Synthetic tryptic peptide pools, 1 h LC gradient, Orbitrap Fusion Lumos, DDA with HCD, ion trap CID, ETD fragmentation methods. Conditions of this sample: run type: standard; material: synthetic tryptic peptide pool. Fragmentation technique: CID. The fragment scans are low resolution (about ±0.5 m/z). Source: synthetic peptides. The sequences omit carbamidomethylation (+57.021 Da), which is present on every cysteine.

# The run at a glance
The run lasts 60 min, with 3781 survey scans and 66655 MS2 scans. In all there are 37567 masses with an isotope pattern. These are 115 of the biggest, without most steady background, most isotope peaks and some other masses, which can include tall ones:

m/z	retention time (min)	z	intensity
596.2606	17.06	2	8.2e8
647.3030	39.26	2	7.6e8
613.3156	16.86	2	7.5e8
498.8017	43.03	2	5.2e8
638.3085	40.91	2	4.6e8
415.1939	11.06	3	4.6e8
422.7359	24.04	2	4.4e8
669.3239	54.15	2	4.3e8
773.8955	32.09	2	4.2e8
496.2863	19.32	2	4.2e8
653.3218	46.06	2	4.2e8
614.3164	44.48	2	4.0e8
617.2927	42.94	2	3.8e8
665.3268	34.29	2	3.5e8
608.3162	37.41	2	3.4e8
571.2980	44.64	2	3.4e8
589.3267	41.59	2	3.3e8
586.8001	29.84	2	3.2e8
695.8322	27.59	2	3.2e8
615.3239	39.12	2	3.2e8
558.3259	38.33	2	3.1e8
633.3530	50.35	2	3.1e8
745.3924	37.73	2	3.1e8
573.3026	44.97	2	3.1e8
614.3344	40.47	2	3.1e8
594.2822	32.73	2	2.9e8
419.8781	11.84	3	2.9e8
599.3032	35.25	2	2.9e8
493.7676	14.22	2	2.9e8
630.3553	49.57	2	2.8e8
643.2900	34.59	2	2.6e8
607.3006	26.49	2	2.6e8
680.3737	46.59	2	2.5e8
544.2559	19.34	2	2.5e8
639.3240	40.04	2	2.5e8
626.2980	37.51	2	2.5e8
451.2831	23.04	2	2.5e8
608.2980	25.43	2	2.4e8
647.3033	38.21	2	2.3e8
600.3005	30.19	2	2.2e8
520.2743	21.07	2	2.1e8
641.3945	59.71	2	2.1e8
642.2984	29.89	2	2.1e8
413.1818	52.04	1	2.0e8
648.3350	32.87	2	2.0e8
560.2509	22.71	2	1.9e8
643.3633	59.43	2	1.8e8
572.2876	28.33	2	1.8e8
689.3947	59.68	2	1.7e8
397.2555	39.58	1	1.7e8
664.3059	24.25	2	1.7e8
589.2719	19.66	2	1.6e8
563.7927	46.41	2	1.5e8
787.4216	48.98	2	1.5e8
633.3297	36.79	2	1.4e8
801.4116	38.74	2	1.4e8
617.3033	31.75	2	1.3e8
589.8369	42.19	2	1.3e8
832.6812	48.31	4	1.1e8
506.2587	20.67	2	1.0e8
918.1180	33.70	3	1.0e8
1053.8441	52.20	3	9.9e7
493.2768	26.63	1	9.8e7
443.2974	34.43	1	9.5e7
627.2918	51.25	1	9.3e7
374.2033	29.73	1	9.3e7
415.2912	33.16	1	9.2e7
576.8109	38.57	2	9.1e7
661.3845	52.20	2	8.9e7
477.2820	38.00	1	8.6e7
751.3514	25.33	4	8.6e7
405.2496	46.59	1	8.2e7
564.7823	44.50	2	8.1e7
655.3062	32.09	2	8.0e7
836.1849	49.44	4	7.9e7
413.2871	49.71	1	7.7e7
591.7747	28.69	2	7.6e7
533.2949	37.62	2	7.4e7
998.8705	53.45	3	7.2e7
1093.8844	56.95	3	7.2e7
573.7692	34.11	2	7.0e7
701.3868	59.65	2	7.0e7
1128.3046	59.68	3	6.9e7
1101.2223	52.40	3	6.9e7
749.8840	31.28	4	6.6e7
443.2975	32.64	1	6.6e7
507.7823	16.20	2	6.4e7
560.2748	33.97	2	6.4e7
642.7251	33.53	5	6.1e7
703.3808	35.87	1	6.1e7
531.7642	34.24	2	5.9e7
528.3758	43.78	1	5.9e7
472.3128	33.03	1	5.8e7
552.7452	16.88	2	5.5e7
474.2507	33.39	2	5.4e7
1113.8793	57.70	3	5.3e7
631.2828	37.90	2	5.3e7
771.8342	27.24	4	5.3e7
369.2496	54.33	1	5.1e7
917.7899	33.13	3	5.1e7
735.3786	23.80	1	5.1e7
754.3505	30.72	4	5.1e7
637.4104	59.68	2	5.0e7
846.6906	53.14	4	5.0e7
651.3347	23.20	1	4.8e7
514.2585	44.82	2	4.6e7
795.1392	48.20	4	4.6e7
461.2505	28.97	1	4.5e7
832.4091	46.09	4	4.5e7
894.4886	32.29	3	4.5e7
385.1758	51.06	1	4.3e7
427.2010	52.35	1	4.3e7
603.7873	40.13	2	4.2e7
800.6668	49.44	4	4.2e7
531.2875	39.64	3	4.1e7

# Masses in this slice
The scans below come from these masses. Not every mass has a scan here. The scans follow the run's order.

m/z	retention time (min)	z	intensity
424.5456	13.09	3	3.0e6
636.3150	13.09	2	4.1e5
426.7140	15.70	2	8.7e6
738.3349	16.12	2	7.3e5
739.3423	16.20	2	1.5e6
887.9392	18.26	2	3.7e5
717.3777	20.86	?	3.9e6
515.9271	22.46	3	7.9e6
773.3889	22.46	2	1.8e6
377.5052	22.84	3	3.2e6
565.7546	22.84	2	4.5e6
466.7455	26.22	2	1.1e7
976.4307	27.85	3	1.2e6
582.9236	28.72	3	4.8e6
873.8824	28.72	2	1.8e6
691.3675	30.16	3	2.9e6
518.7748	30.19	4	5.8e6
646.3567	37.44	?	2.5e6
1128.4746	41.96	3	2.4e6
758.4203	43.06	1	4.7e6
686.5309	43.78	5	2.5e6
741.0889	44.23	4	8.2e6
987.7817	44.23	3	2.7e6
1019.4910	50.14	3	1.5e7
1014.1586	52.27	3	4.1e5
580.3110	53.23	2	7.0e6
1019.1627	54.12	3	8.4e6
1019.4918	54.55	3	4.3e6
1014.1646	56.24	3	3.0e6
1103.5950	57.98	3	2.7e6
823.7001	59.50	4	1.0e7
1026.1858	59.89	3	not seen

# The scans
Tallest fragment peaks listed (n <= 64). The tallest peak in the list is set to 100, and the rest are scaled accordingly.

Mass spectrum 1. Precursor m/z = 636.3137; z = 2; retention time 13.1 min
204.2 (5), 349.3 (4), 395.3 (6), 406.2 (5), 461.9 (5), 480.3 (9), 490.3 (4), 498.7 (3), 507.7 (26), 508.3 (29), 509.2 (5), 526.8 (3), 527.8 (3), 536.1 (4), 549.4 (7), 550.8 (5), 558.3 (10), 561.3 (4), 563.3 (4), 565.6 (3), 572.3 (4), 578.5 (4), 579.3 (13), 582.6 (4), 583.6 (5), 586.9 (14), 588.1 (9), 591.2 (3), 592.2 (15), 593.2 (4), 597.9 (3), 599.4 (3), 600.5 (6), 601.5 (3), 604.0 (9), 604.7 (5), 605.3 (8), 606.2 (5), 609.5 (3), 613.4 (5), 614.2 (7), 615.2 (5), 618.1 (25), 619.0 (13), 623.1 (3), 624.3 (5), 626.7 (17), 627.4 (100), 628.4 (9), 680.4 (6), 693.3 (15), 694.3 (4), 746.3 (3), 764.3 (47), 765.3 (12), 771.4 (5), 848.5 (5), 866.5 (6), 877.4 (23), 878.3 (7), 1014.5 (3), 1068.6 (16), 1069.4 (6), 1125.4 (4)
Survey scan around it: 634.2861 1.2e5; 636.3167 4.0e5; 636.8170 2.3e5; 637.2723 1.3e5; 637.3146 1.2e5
Possible peptides:
- VGTHLATGESDGK (almost certain, 99%)
Ion assignments:
204.2,y2+
395.3,b4+
406.2,y4+
480.3,a5+
490.3,b5-H2O+
507.7,y10++
508.3,b5+
509.2,b5+ iso1
558.3,y11++
561.3,b6-H2O+
579.3,b6+
586.9,y12++
592.2,y6+
593.2,y6+ iso1
627.4,prec-H2O++
680.4,b7+
693.3,y7+
694.3,y7+ iso1
746.3,y8-H2O+
764.3,y8+
765.3,y8+ iso1
848.5,b9-H2O+
866.5,b9+
877.4,y9+
878.3,y9+ iso1
1014.5,y10+
1068.6,b11+
1069.4,b11+ iso1
1125.4,b12+

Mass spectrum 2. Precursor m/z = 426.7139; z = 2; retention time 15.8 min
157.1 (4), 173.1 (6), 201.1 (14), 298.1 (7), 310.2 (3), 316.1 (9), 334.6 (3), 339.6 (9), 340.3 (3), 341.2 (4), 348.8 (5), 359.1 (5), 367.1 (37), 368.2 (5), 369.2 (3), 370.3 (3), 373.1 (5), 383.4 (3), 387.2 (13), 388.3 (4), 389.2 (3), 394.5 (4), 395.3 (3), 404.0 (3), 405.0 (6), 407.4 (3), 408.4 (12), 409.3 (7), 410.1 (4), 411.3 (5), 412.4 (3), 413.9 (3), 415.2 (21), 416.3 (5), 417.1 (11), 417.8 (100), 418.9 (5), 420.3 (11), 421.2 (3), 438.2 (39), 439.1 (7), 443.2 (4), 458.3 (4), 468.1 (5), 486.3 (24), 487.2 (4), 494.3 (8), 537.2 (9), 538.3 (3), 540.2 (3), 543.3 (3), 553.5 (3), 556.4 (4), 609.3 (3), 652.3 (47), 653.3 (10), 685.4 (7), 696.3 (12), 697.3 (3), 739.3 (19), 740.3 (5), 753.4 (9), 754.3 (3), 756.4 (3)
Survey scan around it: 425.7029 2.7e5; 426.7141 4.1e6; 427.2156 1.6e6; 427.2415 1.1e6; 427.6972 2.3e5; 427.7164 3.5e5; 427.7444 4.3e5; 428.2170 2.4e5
Possible peptides:
- ISDVAGPHG (almost certain, 99%)
Ion assignments:
173.1,a2+
201.1,b2+
298.1,b3-H2O+
310.2,y3+
316.1,b3+
367.1,y4+
368.2,y4+ iso1
387.2,a4+
415.2,b4+
416.3,b4+ iso1
417.8,prec-H2O++
438.2,y5+
439.1,y5+ iso1
486.3,b5+
487.2,b5+ iso1
537.2,y6+
538.3,y6+ iso1
543.3,b6+
652.3,y7+
653.3,y7+ iso1
739.3,y8+
740.3,y8+ iso1

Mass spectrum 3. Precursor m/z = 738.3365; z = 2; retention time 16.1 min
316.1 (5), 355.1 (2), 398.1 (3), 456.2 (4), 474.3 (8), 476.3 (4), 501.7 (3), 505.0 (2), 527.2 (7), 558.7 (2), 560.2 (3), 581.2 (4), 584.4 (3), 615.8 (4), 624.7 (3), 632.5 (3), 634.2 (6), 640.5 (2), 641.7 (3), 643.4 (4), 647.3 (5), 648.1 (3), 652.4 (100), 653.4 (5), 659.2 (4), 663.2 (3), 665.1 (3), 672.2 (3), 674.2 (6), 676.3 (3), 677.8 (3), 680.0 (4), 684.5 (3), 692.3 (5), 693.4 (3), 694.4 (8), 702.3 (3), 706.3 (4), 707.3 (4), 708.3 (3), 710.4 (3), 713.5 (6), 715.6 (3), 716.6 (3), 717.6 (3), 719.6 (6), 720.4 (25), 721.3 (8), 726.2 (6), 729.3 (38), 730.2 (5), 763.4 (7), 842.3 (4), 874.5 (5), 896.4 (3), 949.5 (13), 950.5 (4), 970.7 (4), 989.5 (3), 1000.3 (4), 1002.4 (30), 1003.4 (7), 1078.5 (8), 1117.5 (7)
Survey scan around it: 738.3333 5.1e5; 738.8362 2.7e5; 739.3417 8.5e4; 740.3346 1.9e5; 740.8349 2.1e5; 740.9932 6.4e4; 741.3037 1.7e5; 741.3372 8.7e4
Possible peptides:
- GDPGAEGEEGTTTVR (almost certain, 99%)
Ion assignments:
398.1,b5+
476.3,y4+
527.2,b6+
584.4,b7+
652.4,y13++
729.3,prec-H2O++
763.4,y7+
842.3,b9+
874.5,y8-H2O+
949.5,y9+
950.5,y9+ iso1
1000.3,b11+
1078.5,y10+

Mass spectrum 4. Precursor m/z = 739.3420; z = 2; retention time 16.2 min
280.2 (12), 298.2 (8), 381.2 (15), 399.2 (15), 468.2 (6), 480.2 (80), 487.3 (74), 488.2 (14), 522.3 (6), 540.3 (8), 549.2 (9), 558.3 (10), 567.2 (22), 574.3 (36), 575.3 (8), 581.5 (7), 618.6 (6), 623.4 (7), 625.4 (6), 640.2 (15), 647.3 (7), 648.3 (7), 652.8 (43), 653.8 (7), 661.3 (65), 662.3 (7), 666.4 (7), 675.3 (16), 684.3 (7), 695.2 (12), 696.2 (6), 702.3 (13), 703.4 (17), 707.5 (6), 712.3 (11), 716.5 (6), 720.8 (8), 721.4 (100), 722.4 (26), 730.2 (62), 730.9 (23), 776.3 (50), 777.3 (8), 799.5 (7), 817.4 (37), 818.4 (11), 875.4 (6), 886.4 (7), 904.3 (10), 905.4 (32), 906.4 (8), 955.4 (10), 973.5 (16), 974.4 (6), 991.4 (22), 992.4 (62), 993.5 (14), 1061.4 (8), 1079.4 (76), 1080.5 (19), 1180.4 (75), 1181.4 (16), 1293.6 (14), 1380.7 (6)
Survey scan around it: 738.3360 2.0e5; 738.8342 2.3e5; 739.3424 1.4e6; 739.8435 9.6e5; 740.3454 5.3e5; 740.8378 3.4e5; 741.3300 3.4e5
Possible peptides:
- PSITSSEDSSPSQR (almost certain, 99%)
Ion assignments:
280.2,b3-H2O+
298.2,b3+
381.2,b4-H2O+
399.2,b4+
468.2,b5-H2O+
487.3,y4+
488.2,y4+ iso1
540.3,y10++
574.3,y5+
575.3,y5+ iso1
647.3,y12++
661.3,y6+
662.3,y6+ iso1
684.3,b7-H2O+
702.3,b7+
730.2,prec-H2O++
776.3,y7+
777.3,y7+ iso1
799.5,b8-H2O+
817.4,b8+
818.4,b8+ iso1
886.4,b9-H2O+
904.3,b9+
905.4,y8+
906.4,y8+ iso1
973.5,b10-H2O+
991.4,b10+
992.4,y9+
993.5,y9+ iso1
1061.4,y10-H2O+
1079.4,y10+
1080.5,y10+ iso1
1180.4,y11+
1181.4,y11+ iso1
1293.6,y12+
1380.7,y13+

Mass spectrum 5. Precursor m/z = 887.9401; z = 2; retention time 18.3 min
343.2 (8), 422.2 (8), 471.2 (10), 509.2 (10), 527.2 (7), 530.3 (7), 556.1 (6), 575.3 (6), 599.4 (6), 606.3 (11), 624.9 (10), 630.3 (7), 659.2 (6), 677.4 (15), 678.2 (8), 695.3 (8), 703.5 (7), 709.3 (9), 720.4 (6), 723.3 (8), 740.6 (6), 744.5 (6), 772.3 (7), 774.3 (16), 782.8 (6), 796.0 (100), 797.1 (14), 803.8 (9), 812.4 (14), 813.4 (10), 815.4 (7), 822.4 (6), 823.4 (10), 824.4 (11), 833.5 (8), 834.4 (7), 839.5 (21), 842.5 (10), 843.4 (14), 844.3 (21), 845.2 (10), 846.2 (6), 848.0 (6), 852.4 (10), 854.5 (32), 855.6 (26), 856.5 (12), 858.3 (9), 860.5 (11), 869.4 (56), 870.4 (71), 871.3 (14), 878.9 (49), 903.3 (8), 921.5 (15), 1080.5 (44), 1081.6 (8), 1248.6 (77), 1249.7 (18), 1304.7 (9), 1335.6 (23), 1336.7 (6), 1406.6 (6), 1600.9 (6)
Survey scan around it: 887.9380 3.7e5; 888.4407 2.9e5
Possible peptides:
- PSPSASPAPEPSAQPQAR (almost certain, 99%)
Ion assignments:
422.2,b5-H2O+
471.2,y4+
509.2,b6-H2O+
527.2,b6+
599.4,y5+
606.3,b7-H2O+
624.9,y12++
677.4,b8-H2O+
678.2,b8-H2O+ iso1
695.3,b8+
774.3,b9-H2O+
796.0,y16++
839.5,y17++
854.5,y8+
878.9,prec-H2O++
903.3,b10-H2O+
921.5,b10+
1080.5,y10+
1081.6,y10+ iso1
1248.6,y12+
1249.7,y12+ iso1
1304.7,b14+
1335.6,y13+
1336.7,y13+ iso1
1406.6,y14+
1600.9,b17+

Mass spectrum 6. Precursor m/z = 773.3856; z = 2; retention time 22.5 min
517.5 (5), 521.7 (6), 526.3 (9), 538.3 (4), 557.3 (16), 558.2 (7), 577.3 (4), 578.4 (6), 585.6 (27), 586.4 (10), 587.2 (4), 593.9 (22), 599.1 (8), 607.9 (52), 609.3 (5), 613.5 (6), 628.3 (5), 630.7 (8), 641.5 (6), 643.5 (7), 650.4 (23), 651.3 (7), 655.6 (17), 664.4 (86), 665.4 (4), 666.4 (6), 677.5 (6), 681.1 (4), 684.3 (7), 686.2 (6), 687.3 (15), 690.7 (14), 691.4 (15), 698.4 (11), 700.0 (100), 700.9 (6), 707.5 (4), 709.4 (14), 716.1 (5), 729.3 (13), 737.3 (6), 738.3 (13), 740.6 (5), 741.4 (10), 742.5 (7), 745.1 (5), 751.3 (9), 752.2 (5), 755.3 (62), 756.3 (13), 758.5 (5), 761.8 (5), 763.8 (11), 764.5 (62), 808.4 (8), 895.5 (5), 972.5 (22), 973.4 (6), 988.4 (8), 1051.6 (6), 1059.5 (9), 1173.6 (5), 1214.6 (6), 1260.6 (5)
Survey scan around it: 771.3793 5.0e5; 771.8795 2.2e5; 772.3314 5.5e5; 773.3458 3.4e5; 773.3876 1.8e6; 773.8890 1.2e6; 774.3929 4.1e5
Possible peptides:
- TALSNSPHSRYLAE (almost certain, 99%)
Ion assignments:
526.3,b10++
557.3,b6-NH3+
558.2,b6-NH3+ iso1
607.9,b11++
630.7,y11++
664.4,b12++
687.3,y12++
700.0,b13++
738.3,y6+
764.5,prec-H2O++
808.4,b8+
895.5,b9+
972.5,y8+
973.4,y8+ iso1
1051.6,b10+
1059.5,y9+
1173.6,y10+
1214.6,b11+
1260.6,y11+

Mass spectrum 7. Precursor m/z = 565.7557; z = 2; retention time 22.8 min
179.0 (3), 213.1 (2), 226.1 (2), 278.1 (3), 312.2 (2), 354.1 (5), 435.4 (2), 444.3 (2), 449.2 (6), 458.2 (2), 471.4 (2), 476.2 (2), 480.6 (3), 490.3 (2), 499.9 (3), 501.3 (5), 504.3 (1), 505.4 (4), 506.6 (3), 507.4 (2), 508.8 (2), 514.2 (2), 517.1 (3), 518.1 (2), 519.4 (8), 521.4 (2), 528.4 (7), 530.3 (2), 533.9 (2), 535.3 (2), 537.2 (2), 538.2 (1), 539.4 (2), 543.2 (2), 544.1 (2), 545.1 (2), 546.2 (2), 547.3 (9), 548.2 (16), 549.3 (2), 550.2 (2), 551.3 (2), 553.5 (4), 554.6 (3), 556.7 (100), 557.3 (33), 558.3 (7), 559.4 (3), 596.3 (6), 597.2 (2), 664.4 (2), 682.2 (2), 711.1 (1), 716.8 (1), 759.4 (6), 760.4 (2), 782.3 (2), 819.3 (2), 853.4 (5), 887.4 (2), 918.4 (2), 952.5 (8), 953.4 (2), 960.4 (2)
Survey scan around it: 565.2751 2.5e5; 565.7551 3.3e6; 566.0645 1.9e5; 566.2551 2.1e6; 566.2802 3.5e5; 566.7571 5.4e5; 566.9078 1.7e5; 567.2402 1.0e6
Possible peptides:
- ENQYFHVHG (almost certain, 99%)
Ion assignments:
213.1,y2+
354.1,b3-H2O+
449.2,y4+
501.3,y8++
517.1,b4-H2O+
519.4,b8-H2O++
556.7,prec-H2O++
596.3,y5+
597.2,y5+ iso1
759.4,y6+
760.4,y6+ iso1
887.4,y7+

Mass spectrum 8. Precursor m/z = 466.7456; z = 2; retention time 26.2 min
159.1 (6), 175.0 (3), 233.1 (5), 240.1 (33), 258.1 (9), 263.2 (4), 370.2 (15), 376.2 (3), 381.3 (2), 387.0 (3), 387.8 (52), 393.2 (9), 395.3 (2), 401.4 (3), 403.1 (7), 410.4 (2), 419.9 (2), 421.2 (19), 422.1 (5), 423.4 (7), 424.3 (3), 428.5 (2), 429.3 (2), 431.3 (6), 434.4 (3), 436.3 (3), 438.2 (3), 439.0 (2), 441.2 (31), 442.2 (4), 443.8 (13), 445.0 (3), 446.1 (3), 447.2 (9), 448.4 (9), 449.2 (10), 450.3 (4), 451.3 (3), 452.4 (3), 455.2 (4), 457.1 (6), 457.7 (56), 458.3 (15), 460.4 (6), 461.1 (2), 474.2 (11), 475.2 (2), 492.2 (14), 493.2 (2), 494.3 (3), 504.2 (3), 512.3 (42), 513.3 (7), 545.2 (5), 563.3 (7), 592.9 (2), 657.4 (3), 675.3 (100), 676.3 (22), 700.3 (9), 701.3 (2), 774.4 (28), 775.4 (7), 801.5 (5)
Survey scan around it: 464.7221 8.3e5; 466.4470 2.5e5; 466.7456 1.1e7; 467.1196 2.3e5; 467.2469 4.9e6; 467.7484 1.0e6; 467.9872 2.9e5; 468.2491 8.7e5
Possible peptides:
- ASVYAAHTL (almost certain, 99%)
Ion assignments:
159.1,b2+
233.1,y2+
240.1,b3-H2O+
258.1,b3+
370.2,y3+
387.8,y7++
393.2,a4+
403.1,b4-H2O+
421.2,b4+
422.1,b4+ iso1
441.2,y4+
442.2,y4+ iso1
457.7,prec-H2O++
474.2,b5-H2O+
475.2,b5-H2O+ iso1
492.2,b5+
493.2,b5+ iso1
494.3,y5-H2O+
512.3,y5+
513.3,y5+ iso1
545.2,b6-H2O+
563.3,b6+
657.4,y6-H2O+
675.3,y6+
676.3,y6+ iso1
700.3,b7+
701.3,b7+ iso1
774.4,y7+
775.4,y7+ iso1
801.5,b8+

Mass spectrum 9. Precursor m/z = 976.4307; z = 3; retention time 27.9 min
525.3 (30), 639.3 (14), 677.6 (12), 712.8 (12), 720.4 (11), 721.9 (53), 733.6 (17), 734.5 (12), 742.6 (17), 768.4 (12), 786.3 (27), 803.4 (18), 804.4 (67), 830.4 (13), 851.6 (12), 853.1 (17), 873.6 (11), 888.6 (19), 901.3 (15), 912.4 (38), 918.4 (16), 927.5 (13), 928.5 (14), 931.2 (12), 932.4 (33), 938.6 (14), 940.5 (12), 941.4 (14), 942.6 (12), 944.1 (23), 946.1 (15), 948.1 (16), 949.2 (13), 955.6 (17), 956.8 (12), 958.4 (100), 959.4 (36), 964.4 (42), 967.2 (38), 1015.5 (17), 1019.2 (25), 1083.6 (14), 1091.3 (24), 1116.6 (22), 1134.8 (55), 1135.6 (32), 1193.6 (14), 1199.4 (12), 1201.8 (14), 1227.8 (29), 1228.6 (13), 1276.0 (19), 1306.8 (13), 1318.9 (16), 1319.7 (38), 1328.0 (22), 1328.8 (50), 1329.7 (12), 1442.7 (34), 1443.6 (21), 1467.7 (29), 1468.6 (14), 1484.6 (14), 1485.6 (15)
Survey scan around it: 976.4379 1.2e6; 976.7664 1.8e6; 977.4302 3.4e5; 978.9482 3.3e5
Possible peptides:
- ADGTWSGSSPHCIEPTQTSCENPGVPR (highly likely, 90%)
Ion assignments:
525.3,y5+
639.3,y6+
721.9,y13++
768.4,y7+
786.3,y14++
928.5,y8+
948.1,b18-H2O++
1015.5,y9+
1083.6,y19++ or b11+
1116.6,y10+
1199.4,y22++
1319.7,b25-H2O++
1328.8,b25++
1442.7,y13+
1443.6,y13+ iso1
1485.6,b14+

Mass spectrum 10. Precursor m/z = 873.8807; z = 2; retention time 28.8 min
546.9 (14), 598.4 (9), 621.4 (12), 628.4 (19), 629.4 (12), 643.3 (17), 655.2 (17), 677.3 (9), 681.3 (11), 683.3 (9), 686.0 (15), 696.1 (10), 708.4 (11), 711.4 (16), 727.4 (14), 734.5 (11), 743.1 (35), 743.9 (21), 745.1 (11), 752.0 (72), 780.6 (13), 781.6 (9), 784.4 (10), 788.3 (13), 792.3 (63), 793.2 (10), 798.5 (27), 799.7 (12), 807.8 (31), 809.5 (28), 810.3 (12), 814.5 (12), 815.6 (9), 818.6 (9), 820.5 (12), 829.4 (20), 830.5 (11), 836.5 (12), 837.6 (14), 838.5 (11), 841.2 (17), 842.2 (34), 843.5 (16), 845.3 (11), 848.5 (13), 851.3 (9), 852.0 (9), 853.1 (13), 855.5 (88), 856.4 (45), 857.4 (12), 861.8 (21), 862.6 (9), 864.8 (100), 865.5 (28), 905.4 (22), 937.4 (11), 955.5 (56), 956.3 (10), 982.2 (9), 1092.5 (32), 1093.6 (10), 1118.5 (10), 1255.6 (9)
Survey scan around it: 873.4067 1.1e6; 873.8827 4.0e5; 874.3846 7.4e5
Possible peptides:
- EDIRDNVIHYDDEGG (almost certain, 99%)
Ion assignments:
655.2,y6+
752.0,y13++
792.3,y7+
793.2,y7+ iso1
807.8,b13++
809.5,y14++
864.8,prec-H2O++
905.4,y8+
937.4,b8-H2O+
955.5,b8+
956.3,b8+ iso1
1092.5,b9+
1093.6,b9+ iso1
1118.5,y10+
1255.6,b10+

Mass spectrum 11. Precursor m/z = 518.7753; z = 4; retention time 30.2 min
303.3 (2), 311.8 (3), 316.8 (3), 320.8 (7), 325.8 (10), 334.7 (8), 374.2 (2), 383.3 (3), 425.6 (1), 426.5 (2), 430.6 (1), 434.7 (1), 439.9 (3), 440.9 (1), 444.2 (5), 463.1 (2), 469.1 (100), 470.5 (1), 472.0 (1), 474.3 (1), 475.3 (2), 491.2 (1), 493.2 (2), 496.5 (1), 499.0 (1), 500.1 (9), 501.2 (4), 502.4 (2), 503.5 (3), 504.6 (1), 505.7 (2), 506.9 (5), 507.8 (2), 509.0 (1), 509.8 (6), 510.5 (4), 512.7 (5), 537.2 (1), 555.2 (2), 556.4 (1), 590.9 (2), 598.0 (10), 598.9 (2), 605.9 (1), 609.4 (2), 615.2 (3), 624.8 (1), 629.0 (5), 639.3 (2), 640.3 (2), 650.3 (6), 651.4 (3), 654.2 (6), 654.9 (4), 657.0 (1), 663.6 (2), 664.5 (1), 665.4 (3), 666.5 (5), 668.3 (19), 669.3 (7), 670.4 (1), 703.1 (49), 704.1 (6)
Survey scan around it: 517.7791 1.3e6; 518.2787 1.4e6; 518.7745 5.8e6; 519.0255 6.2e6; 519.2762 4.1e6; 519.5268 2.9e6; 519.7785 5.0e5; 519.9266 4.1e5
Possible peptides:
- TQHTSLPLSKAPENEHLLG (almost certain, 99%)
Ion assignments:
325.8,b6-H2O++
469.1,y13+++
555.2,b5+
598.0,y11++
668.3,b6+
669.3,b6+ iso1
703.1,y13++

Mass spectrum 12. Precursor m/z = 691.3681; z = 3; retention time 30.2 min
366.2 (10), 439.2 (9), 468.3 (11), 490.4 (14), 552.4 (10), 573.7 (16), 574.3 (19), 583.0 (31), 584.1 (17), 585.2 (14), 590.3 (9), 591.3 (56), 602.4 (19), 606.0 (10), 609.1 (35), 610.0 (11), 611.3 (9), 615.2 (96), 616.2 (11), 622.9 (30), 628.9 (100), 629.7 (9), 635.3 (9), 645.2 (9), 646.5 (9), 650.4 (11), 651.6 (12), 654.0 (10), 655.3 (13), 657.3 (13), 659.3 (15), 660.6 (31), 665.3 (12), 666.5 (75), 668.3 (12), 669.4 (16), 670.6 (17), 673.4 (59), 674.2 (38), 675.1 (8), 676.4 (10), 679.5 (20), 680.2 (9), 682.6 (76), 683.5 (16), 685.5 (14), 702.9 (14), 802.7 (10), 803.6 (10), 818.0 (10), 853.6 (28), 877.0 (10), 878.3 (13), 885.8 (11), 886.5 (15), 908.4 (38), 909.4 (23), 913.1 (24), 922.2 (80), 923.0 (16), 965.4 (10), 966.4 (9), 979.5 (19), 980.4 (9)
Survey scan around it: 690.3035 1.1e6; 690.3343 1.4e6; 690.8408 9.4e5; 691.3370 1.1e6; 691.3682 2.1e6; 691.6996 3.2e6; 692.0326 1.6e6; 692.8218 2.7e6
Possible peptides:
- TQHTSLPLSKAPENEHLLG (highly likely, 90%)
Ion assignments:
439.2,y4+
468.3,b4+
490.4,y9++
583.0,b11++
591.3,b16+++
615.2,y17+++
628.9,b17+++
666.5,b18+++
668.3,b6+
682.6,y6+
683.5,y6+ iso1
685.5,prec-H2O+++
702.9,y13++
853.6,y16++
908.4,y8+
909.4,y8+ iso1
922.2,y17++
965.4,b9+
979.5,y9+
980.4,y9+ iso1

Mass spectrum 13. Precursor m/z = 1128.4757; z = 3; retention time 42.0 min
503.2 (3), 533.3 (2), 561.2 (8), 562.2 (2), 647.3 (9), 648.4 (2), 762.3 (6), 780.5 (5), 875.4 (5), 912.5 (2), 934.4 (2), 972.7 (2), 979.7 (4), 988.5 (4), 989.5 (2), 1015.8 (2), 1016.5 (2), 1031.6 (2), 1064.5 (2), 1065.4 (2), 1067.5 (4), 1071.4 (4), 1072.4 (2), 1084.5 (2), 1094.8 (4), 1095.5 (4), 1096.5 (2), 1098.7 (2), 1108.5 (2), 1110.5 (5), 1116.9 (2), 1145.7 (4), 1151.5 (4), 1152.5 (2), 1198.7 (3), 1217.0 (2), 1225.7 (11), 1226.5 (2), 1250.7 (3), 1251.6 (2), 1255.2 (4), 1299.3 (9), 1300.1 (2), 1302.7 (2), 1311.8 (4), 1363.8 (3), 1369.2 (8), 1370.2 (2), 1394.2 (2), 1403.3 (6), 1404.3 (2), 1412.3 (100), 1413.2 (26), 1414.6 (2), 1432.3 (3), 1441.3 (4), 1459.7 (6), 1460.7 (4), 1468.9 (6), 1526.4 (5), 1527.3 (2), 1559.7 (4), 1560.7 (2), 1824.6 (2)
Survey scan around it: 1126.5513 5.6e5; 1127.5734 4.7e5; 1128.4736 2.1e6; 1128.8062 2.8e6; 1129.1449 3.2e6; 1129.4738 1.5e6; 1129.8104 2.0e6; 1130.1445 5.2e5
Possible peptides:
- GDCDLPEFCTGTSSHCPPDVYLLDGSPCAR (almost certain, 99%)
Ion assignments:
503.2,y4+
561.2,b5+
562.2,b5+ iso1
647.3,y6+
648.4,y6+ iso1
762.3,y7+
780.5,y14++
875.4,y8+
934.4,b8+
972.7,y17++
988.5,y9+
989.5,y9+ iso1
1067.5,b19++
1116.9,b20++
1145.7,y21++
1151.5,y10+
1152.5,y10+ iso1
1198.7,b21++
1225.7,y22++
1250.7,y11+
1251.6,y11+ iso1
1255.2,b22++
1299.3,y23++
1311.8,b23++
1363.8,y24++
1369.2,b24++
1403.3,y25-H2O++
1412.3,y25++
1432.3,b26-H2O++
1441.3,b26++
1459.7,y26-H2O++
1468.9,y26++
1526.4,y27++
1559.7,y14+
1824.6,b16+

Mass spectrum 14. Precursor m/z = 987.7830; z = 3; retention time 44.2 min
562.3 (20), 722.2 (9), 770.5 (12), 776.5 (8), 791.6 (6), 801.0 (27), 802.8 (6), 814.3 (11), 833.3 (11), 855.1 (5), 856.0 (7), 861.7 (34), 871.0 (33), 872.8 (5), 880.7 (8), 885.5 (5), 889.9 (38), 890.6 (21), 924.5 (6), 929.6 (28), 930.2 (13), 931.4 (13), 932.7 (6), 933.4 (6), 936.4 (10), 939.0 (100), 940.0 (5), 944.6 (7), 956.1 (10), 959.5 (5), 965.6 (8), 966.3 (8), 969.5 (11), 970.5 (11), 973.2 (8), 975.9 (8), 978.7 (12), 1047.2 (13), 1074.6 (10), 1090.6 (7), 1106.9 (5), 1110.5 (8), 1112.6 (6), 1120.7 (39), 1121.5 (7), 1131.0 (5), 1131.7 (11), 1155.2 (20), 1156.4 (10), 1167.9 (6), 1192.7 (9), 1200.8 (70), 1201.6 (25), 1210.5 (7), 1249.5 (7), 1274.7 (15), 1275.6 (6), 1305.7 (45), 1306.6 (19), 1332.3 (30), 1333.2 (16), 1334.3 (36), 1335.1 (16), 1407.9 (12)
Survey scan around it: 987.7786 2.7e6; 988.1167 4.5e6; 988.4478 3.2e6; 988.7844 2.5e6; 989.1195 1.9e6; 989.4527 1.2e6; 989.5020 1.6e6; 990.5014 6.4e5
Possible peptides:
- GLKDESLAYIYHCQNHYFCPIGFE (almost certain, 99%)
Ion assignments:
562.3,y5+
722.2,y6+
814.3,b8+
833.3,b20+++
855.1,y13++
871.0,b21+++
889.9,b22+++
931.4,y22+++
936.4,y14++
939.0,b23+++
959.5,b9-H2O+
965.6,b16++
1047.2,b17++
1074.6,y16++
1090.6,b10+
1120.7,b18++
1200.8,b19++
1274.7,y20++
1305.7,b21++
1332.3,y21++
1334.3,b22++
1407.9,b23++

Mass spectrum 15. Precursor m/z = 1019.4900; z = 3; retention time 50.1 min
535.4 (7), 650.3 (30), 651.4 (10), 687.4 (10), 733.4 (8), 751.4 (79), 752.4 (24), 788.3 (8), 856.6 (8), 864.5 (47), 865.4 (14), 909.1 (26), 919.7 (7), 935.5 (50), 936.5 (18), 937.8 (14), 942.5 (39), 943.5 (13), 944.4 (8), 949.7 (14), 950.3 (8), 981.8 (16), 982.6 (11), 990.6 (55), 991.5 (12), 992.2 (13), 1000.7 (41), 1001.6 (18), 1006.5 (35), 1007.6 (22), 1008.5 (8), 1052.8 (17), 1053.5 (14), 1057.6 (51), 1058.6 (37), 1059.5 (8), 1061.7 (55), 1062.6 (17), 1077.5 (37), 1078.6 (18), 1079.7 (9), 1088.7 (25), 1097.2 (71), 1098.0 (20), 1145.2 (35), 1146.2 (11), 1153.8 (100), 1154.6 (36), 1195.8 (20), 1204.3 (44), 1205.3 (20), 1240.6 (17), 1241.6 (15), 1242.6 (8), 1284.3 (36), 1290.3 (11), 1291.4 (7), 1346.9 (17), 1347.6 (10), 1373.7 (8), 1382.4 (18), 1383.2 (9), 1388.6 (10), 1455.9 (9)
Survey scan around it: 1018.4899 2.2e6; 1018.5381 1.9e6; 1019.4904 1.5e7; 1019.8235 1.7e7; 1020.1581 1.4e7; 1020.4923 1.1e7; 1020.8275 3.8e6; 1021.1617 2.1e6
Possible peptides:
- DLAARAMNVDPSFWNQYAAAITN(+0.98)GLAM(+15.99)K (highly likely, 95%)
Ion assignments:
535.4,y5+
650.3,y6+
651.4,y6+ iso1
751.4,y7+
752.4,y7+ iso1
788.3,b14++
864.5,y8+
865.4,y8+ iso1
909.1,b16++
919.7,y25+++
935.5,y9+
936.5,y9+ iso1
942.5,b9+
943.5,b9+ iso1
990.6,b17++
1000.7,y18++
1006.5,y10+
1007.6,y10+ iso1
1057.6,b10+
1058.6,b10+ iso1
1061.7,b19++
1077.5,y11+
1078.6,y11+ iso1
1097.2,b20++
1153.8,b21++
1204.3,b22++
1240.6,y12+
1290.3,b24++
1346.9,b25++
1382.4,b26++
1388.6,b13+
1455.9,b27++

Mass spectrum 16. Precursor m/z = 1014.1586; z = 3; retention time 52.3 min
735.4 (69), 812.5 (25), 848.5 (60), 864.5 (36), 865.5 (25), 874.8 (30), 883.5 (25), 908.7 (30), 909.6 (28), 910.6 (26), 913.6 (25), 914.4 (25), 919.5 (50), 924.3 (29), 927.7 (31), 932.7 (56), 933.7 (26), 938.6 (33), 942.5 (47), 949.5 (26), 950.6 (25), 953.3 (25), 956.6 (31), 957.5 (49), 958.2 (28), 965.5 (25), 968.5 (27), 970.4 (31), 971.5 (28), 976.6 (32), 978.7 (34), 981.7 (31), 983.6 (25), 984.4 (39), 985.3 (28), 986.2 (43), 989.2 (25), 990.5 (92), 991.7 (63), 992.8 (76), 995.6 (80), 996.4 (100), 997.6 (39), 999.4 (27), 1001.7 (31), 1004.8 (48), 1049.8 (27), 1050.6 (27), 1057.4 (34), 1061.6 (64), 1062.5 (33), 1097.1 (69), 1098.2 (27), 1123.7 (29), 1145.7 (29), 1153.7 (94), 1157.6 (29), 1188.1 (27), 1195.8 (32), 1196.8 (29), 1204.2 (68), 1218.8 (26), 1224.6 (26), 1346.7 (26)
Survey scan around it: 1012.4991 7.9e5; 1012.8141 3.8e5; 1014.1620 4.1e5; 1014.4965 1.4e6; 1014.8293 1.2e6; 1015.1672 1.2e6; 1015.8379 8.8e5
Against scan 15, the neutral mass is about 15.99 Da lighter. Shared peaks include scan 15's b9+, b20++, b21++, b22++ and b25++. Moved by the same mass: scan 15's y7+ to 735.4, y8+ to 848.5, y9+ to 919.5, y10+ to 990.5, y11+ to 1061.6.
Possible peptides:
- DLAARAMNVDPSFWNQYAAAITN(+0.98)GLAMK (highly likely, 85%)
Ion assignments:
735.4,y7+
848.5,y8+
919.5,y9+
942.5,b9+
983.6,y18-H2O++
990.5,y10+
991.7,y10+ iso1
992.8,y18++
1061.6,y11+
1062.5,y11+ iso1
1097.1,b20++
1153.7,b21++
1204.2,b22++
1224.6,y12+
1346.7,b25++

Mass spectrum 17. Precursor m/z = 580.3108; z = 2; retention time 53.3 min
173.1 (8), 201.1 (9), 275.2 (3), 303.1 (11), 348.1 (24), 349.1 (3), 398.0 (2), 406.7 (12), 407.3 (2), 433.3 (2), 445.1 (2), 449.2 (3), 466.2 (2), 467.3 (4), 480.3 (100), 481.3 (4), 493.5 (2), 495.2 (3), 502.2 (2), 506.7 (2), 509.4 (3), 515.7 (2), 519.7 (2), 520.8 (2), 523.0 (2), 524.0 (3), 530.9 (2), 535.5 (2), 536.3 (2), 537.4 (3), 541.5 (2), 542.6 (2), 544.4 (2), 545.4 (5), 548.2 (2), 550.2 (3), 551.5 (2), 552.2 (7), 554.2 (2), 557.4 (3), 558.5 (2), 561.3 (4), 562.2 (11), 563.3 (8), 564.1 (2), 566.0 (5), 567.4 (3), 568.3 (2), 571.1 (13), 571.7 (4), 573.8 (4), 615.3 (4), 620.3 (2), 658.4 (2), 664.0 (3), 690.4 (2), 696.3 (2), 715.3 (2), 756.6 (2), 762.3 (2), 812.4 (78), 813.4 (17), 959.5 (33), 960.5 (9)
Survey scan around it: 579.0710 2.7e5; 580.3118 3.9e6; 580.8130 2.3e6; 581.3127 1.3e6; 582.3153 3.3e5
Possible peptides:
- SIFPGLFEIH (almost certain, 99%)
Ion assignments:
173.1,a2+
201.1,b2+
348.1,b3+
406.7,y7++
480.3,y8++
502.2,b5+
545.4,y4+
571.1,prec-H2O++
615.3,b6+
658.4,y5+
715.3,y6+
762.3,b7+
812.4,y7+
813.4,y7+ iso1
959.5,y8+
960.5,y8+ iso1

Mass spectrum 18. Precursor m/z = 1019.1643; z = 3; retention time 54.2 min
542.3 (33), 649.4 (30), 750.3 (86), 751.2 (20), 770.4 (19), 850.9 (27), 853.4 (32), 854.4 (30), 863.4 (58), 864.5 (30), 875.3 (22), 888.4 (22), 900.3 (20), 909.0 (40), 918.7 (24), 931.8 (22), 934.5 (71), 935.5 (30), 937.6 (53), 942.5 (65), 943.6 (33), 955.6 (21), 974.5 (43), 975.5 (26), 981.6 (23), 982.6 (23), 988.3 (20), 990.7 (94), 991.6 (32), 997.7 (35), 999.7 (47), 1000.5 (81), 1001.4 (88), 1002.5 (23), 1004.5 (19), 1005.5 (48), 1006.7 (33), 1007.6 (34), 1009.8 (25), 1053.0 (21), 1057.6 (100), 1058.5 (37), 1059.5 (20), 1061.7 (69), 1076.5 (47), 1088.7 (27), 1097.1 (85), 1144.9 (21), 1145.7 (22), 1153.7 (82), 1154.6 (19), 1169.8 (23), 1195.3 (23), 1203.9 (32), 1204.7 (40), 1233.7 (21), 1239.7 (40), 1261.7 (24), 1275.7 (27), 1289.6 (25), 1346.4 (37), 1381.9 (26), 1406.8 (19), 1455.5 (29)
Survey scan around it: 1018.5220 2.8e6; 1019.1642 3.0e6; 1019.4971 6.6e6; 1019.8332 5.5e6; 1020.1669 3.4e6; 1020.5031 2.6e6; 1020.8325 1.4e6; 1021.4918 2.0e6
Against scan 15, the neutral mass is about 0.98 Da lighter. The peaks in common include scan 15's b17++, b19++, b20++, b21++, b22++, b25++, b26++ and b27++.
Possible peptides:
- DLAARAMNVDPSFWNQYAAAITNGLAM(+15.99)K (almost certain, 99%)
Ion assignments:
649.4,y6+
750.3,y7+
751.2,y7+ iso1
863.4,y8+
864.5,y8+ iso1
909.0,b16++
934.5,y9+
935.5,y9+ iso1
942.5,b9+
943.6,b9+ iso1
981.6,b17-H2O++
990.7,b17++
1005.5,y10+
1053.0,b19-NH3++ or b19-H2O++
1057.6,y19++ or b10+
1061.7,b19++
1076.5,y11+
1097.1,b20++
1153.7,b21++
1203.9,b22++
1239.7,y12+
1289.6,b24++
1346.4,b25++
1381.9,b26++
1455.5,b27++

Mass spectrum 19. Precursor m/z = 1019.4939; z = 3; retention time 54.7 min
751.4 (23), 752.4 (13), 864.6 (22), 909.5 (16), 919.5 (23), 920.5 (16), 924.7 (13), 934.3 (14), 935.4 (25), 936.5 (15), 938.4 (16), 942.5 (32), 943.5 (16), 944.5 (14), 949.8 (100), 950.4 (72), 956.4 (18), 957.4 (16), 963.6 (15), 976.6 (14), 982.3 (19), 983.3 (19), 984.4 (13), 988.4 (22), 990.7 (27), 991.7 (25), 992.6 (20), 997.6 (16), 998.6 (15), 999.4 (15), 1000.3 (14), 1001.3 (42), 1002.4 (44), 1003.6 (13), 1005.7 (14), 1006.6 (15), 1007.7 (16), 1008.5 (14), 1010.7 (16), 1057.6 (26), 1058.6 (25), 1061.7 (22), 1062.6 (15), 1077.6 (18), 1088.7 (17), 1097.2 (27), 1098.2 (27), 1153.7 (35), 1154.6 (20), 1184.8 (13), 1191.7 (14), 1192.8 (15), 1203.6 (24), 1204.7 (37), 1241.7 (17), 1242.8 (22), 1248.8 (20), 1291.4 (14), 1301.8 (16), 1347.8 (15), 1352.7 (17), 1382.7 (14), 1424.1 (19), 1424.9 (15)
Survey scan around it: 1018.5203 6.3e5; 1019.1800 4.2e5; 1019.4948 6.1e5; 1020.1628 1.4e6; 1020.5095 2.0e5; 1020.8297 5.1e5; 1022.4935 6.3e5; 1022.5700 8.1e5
Same precursor as scan 15, but 5 min later. The peaks in common include that scan's b19++, b20++, b21++, y7+, y8+, y9+, y10+ and y11+.
Possible peptides:
- DLAARAMNVDPSFWNQYAAAITN(+0.98)GLAM(+15.99)K (more likely than not, 80%)
Ion assignments:
751.4,y7+
752.4,y7+ iso1
864.6,y8+
935.4,y9+
936.5,y9+ iso1
942.5,b9+
943.5,b9+ iso1
990.7,b17++
1006.6,y10+
1057.6,b10+
1061.7,b19++
1077.6,y11+
1097.2,b20++
1153.7,b21++
1241.7,b12+

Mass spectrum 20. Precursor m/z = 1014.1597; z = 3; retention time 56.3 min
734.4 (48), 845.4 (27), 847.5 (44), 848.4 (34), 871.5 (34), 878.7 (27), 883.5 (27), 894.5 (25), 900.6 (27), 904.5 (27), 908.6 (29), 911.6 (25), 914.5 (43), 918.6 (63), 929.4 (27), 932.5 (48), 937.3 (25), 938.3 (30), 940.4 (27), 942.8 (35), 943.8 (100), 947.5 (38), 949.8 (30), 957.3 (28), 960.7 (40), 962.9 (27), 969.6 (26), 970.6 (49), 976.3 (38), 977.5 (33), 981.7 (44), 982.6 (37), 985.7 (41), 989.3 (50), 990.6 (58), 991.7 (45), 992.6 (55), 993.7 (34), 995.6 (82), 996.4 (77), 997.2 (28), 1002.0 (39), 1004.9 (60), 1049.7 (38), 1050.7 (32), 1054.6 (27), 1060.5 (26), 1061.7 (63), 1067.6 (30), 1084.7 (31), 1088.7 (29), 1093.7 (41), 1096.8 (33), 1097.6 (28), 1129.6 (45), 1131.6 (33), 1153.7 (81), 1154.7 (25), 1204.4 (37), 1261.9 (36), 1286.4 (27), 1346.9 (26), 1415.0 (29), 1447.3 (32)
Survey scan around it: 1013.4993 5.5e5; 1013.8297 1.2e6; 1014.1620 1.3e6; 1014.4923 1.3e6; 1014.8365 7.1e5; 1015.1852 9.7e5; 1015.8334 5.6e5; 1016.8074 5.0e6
The same precursor as scan 16, but 4 min later. A modification may sit on another residue here, which would move the fragments between the two sites. Recurring here: scan 16's b22++, b25++ and y18++.
Possible peptides:
- DLAARAMNVDPSFWN(+0.98)QYAAAITNGLAMK (about even, 55%)
- DLAARAMN(+0.98)VDPSFWNQYAAAITNGLAMK (less likely, 15%)
- DLAARAMNVDPSFWNQ(+0.98)YAAAITNGLAMK (less likely, 15%)
Ion assignments, assuming the first:
734.4,y7+
845.4,b15++
847.5,y8+
900.6,y16++ or b16-H2O++
918.6,y9+
938.3,y26+++
943.8,y17++
989.3,y10+
992.6,y18++
1060.5,y11+
1088.7,b20-H2O++
1204.4,b22++
1261.9,b23++
1346.9,b25++

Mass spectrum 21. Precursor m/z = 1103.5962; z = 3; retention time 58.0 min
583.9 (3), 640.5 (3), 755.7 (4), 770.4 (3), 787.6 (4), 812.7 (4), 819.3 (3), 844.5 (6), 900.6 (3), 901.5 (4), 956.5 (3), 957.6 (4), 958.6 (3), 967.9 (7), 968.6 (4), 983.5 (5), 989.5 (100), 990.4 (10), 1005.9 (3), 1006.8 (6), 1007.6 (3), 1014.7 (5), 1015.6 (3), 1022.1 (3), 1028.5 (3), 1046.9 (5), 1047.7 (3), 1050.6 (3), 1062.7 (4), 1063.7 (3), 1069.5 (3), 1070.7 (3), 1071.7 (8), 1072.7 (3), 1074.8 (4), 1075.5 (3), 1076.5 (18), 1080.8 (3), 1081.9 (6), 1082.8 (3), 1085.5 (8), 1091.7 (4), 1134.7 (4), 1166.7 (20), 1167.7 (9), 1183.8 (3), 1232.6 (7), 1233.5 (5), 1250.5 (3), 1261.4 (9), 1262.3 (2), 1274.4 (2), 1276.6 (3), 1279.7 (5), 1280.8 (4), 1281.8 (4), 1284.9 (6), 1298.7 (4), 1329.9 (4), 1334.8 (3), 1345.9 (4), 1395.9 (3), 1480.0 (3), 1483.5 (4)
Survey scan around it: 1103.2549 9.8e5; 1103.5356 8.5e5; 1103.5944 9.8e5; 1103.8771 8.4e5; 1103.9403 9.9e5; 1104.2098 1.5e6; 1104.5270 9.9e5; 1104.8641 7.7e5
Possible peptides:
- QVDPPLHGPPNDFLIFQIIPLHSLSIM(+15.99)PR with an M+1 precursor (highly likely, 90%)
Ion assignments:
787.6,b7+
844.5,b8+
956.5,y8+
989.5,y26+++
1071.7,b19++
1166.7,y10+
1167.7,y10+ iso1
1261.4,y22++
1329.9,y23++
1483.5,y26++

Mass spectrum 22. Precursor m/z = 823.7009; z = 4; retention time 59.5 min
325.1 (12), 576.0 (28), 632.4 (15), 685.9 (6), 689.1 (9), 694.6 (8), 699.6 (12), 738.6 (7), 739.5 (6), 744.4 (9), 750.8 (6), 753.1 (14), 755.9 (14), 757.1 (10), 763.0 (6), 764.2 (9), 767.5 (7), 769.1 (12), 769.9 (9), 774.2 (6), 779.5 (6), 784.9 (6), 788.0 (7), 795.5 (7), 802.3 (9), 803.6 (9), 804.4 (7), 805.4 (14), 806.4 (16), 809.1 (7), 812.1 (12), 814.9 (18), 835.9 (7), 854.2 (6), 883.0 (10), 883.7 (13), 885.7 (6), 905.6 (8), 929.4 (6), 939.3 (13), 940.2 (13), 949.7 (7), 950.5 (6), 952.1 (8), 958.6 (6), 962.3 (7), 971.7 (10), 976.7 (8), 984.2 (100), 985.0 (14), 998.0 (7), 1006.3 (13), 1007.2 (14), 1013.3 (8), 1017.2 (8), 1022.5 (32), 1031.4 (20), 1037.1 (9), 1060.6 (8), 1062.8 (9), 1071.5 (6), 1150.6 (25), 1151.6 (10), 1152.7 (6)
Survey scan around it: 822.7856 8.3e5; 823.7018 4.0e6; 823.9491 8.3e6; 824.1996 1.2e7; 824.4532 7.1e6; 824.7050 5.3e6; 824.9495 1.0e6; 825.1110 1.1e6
Possible peptides:
- QVDPPLHGPPNDFLIFQIIPLHSLSIMPR (almost certain, 99%)
Ion assignments:
325.1,b3-H2O+
576.0,y10++
632.4,y11++ or b6-H2O+
689.1,y12++
753.1,y13++
803.6,y7+
812.1,b15-H2O++
883.0,y15++
958.6,b17++
984.2,y26+++
1013.3,y17++
1022.5,y27+++
1071.5,b19++
1150.6,y10+
1151.6,y10+ iso1

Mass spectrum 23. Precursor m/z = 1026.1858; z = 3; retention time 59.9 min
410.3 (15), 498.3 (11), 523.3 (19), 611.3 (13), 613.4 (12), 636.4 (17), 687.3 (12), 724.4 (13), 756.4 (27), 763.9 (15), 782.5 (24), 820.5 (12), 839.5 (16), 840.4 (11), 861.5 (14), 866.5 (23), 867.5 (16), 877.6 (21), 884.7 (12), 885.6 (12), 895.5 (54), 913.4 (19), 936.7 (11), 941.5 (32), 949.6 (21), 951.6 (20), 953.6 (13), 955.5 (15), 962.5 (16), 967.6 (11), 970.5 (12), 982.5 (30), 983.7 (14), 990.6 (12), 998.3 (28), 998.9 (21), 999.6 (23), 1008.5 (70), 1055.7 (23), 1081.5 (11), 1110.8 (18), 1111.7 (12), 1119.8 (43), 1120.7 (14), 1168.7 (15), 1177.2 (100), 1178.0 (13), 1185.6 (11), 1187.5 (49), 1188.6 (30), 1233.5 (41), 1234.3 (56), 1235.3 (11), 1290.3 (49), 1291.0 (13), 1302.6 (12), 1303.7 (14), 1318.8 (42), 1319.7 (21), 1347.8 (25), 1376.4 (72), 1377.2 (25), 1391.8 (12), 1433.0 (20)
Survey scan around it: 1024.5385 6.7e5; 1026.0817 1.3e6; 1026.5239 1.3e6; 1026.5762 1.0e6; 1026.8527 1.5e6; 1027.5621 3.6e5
Possible peptides:
- PDIGDLLDQLVEEITGSLSGPAKDFYQR (almost certain, 99%)
Ion assignments:
498.3,b5+
611.3,b6+
613.4,y4+
724.4,b7+
763.9,y14++
820.5,y15++
839.5,b8+
840.4,b8+ iso1
949.6,y17++ or b9-H2O+
967.6,b9+
998.9,y18++ or b19++
1055.7,y19++
1081.5,y9+
1119.8,y20++
1168.7,y10+
1177.2,y21++
1233.5,y22++
1290.3,y23++
1347.8,y24++
1376.4,y25++
1433.0,y26++

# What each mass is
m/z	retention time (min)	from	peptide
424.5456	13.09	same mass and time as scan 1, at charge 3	VGTHLATGESDGK
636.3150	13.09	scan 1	VGTHLATGESDGK
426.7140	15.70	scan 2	ISDVAGPHG
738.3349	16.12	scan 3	GDPGAEGEEGTTTVR
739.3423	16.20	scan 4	PSITSSEDSSPSQR
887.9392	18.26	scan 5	PSPSASPAPEPSAQPQAR
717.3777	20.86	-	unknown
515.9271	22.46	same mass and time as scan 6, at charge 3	TALSNSPHSRYLAE
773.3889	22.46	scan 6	TALSNSPHSRYLAE
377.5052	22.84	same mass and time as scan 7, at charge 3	ENQYFHVHG
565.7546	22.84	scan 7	ENQYFHVHG
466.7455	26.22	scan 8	ASVYAAHTL
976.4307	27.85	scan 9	ADGTWSGSSPHCIEPTQTSCENPGVPR
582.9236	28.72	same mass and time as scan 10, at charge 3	EDIRDNVIHYDDEGG
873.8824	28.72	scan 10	EDIRDNVIHYDDEGG
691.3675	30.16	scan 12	TQHTSLPLSKAPENEHLLG
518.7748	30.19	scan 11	TQHTSLPLSKAPENEHLLG
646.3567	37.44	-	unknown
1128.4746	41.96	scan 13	GDCDLPEFCTGTSSHCPPDVYLLDGSPCAR
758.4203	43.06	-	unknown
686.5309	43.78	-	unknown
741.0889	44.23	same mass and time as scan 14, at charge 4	GLKDESLAYIYHCQNHYFCPIGFE
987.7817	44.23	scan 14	GLKDESLAYIYHCQNHYFCPIGFE
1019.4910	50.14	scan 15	DLAARAMNVDPSFWNQYAAAITN(+0.98)GLAM(+15.99)K
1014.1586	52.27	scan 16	DLAARAMNVDPSFWNQYAAAITN(+0.98)GLAMK
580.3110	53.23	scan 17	SIFPGLFEIH
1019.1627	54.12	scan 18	DLAARAMNVDPSFWNQYAAAITNGLAM(+15.99)K
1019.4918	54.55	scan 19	DLAARAMNVDPSFWNQYAAAITN(+0.98)GLAM(+15.99)K (uncertain)
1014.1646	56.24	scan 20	DLAARAMNVDPSFWN(+0.98)QYAAAITNGLAMK (site uncertain)
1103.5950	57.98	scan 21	QVDPPLHGPPNDFLIFQIIPLHSLSIM(+15.99)PR with an M+1 precursor
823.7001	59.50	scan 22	QVDPPLHGPPNDFLIFQIIPLHSLSIMPR
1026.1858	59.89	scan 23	PDIGDLLDQLVEEITGSLSGPAKDFYQR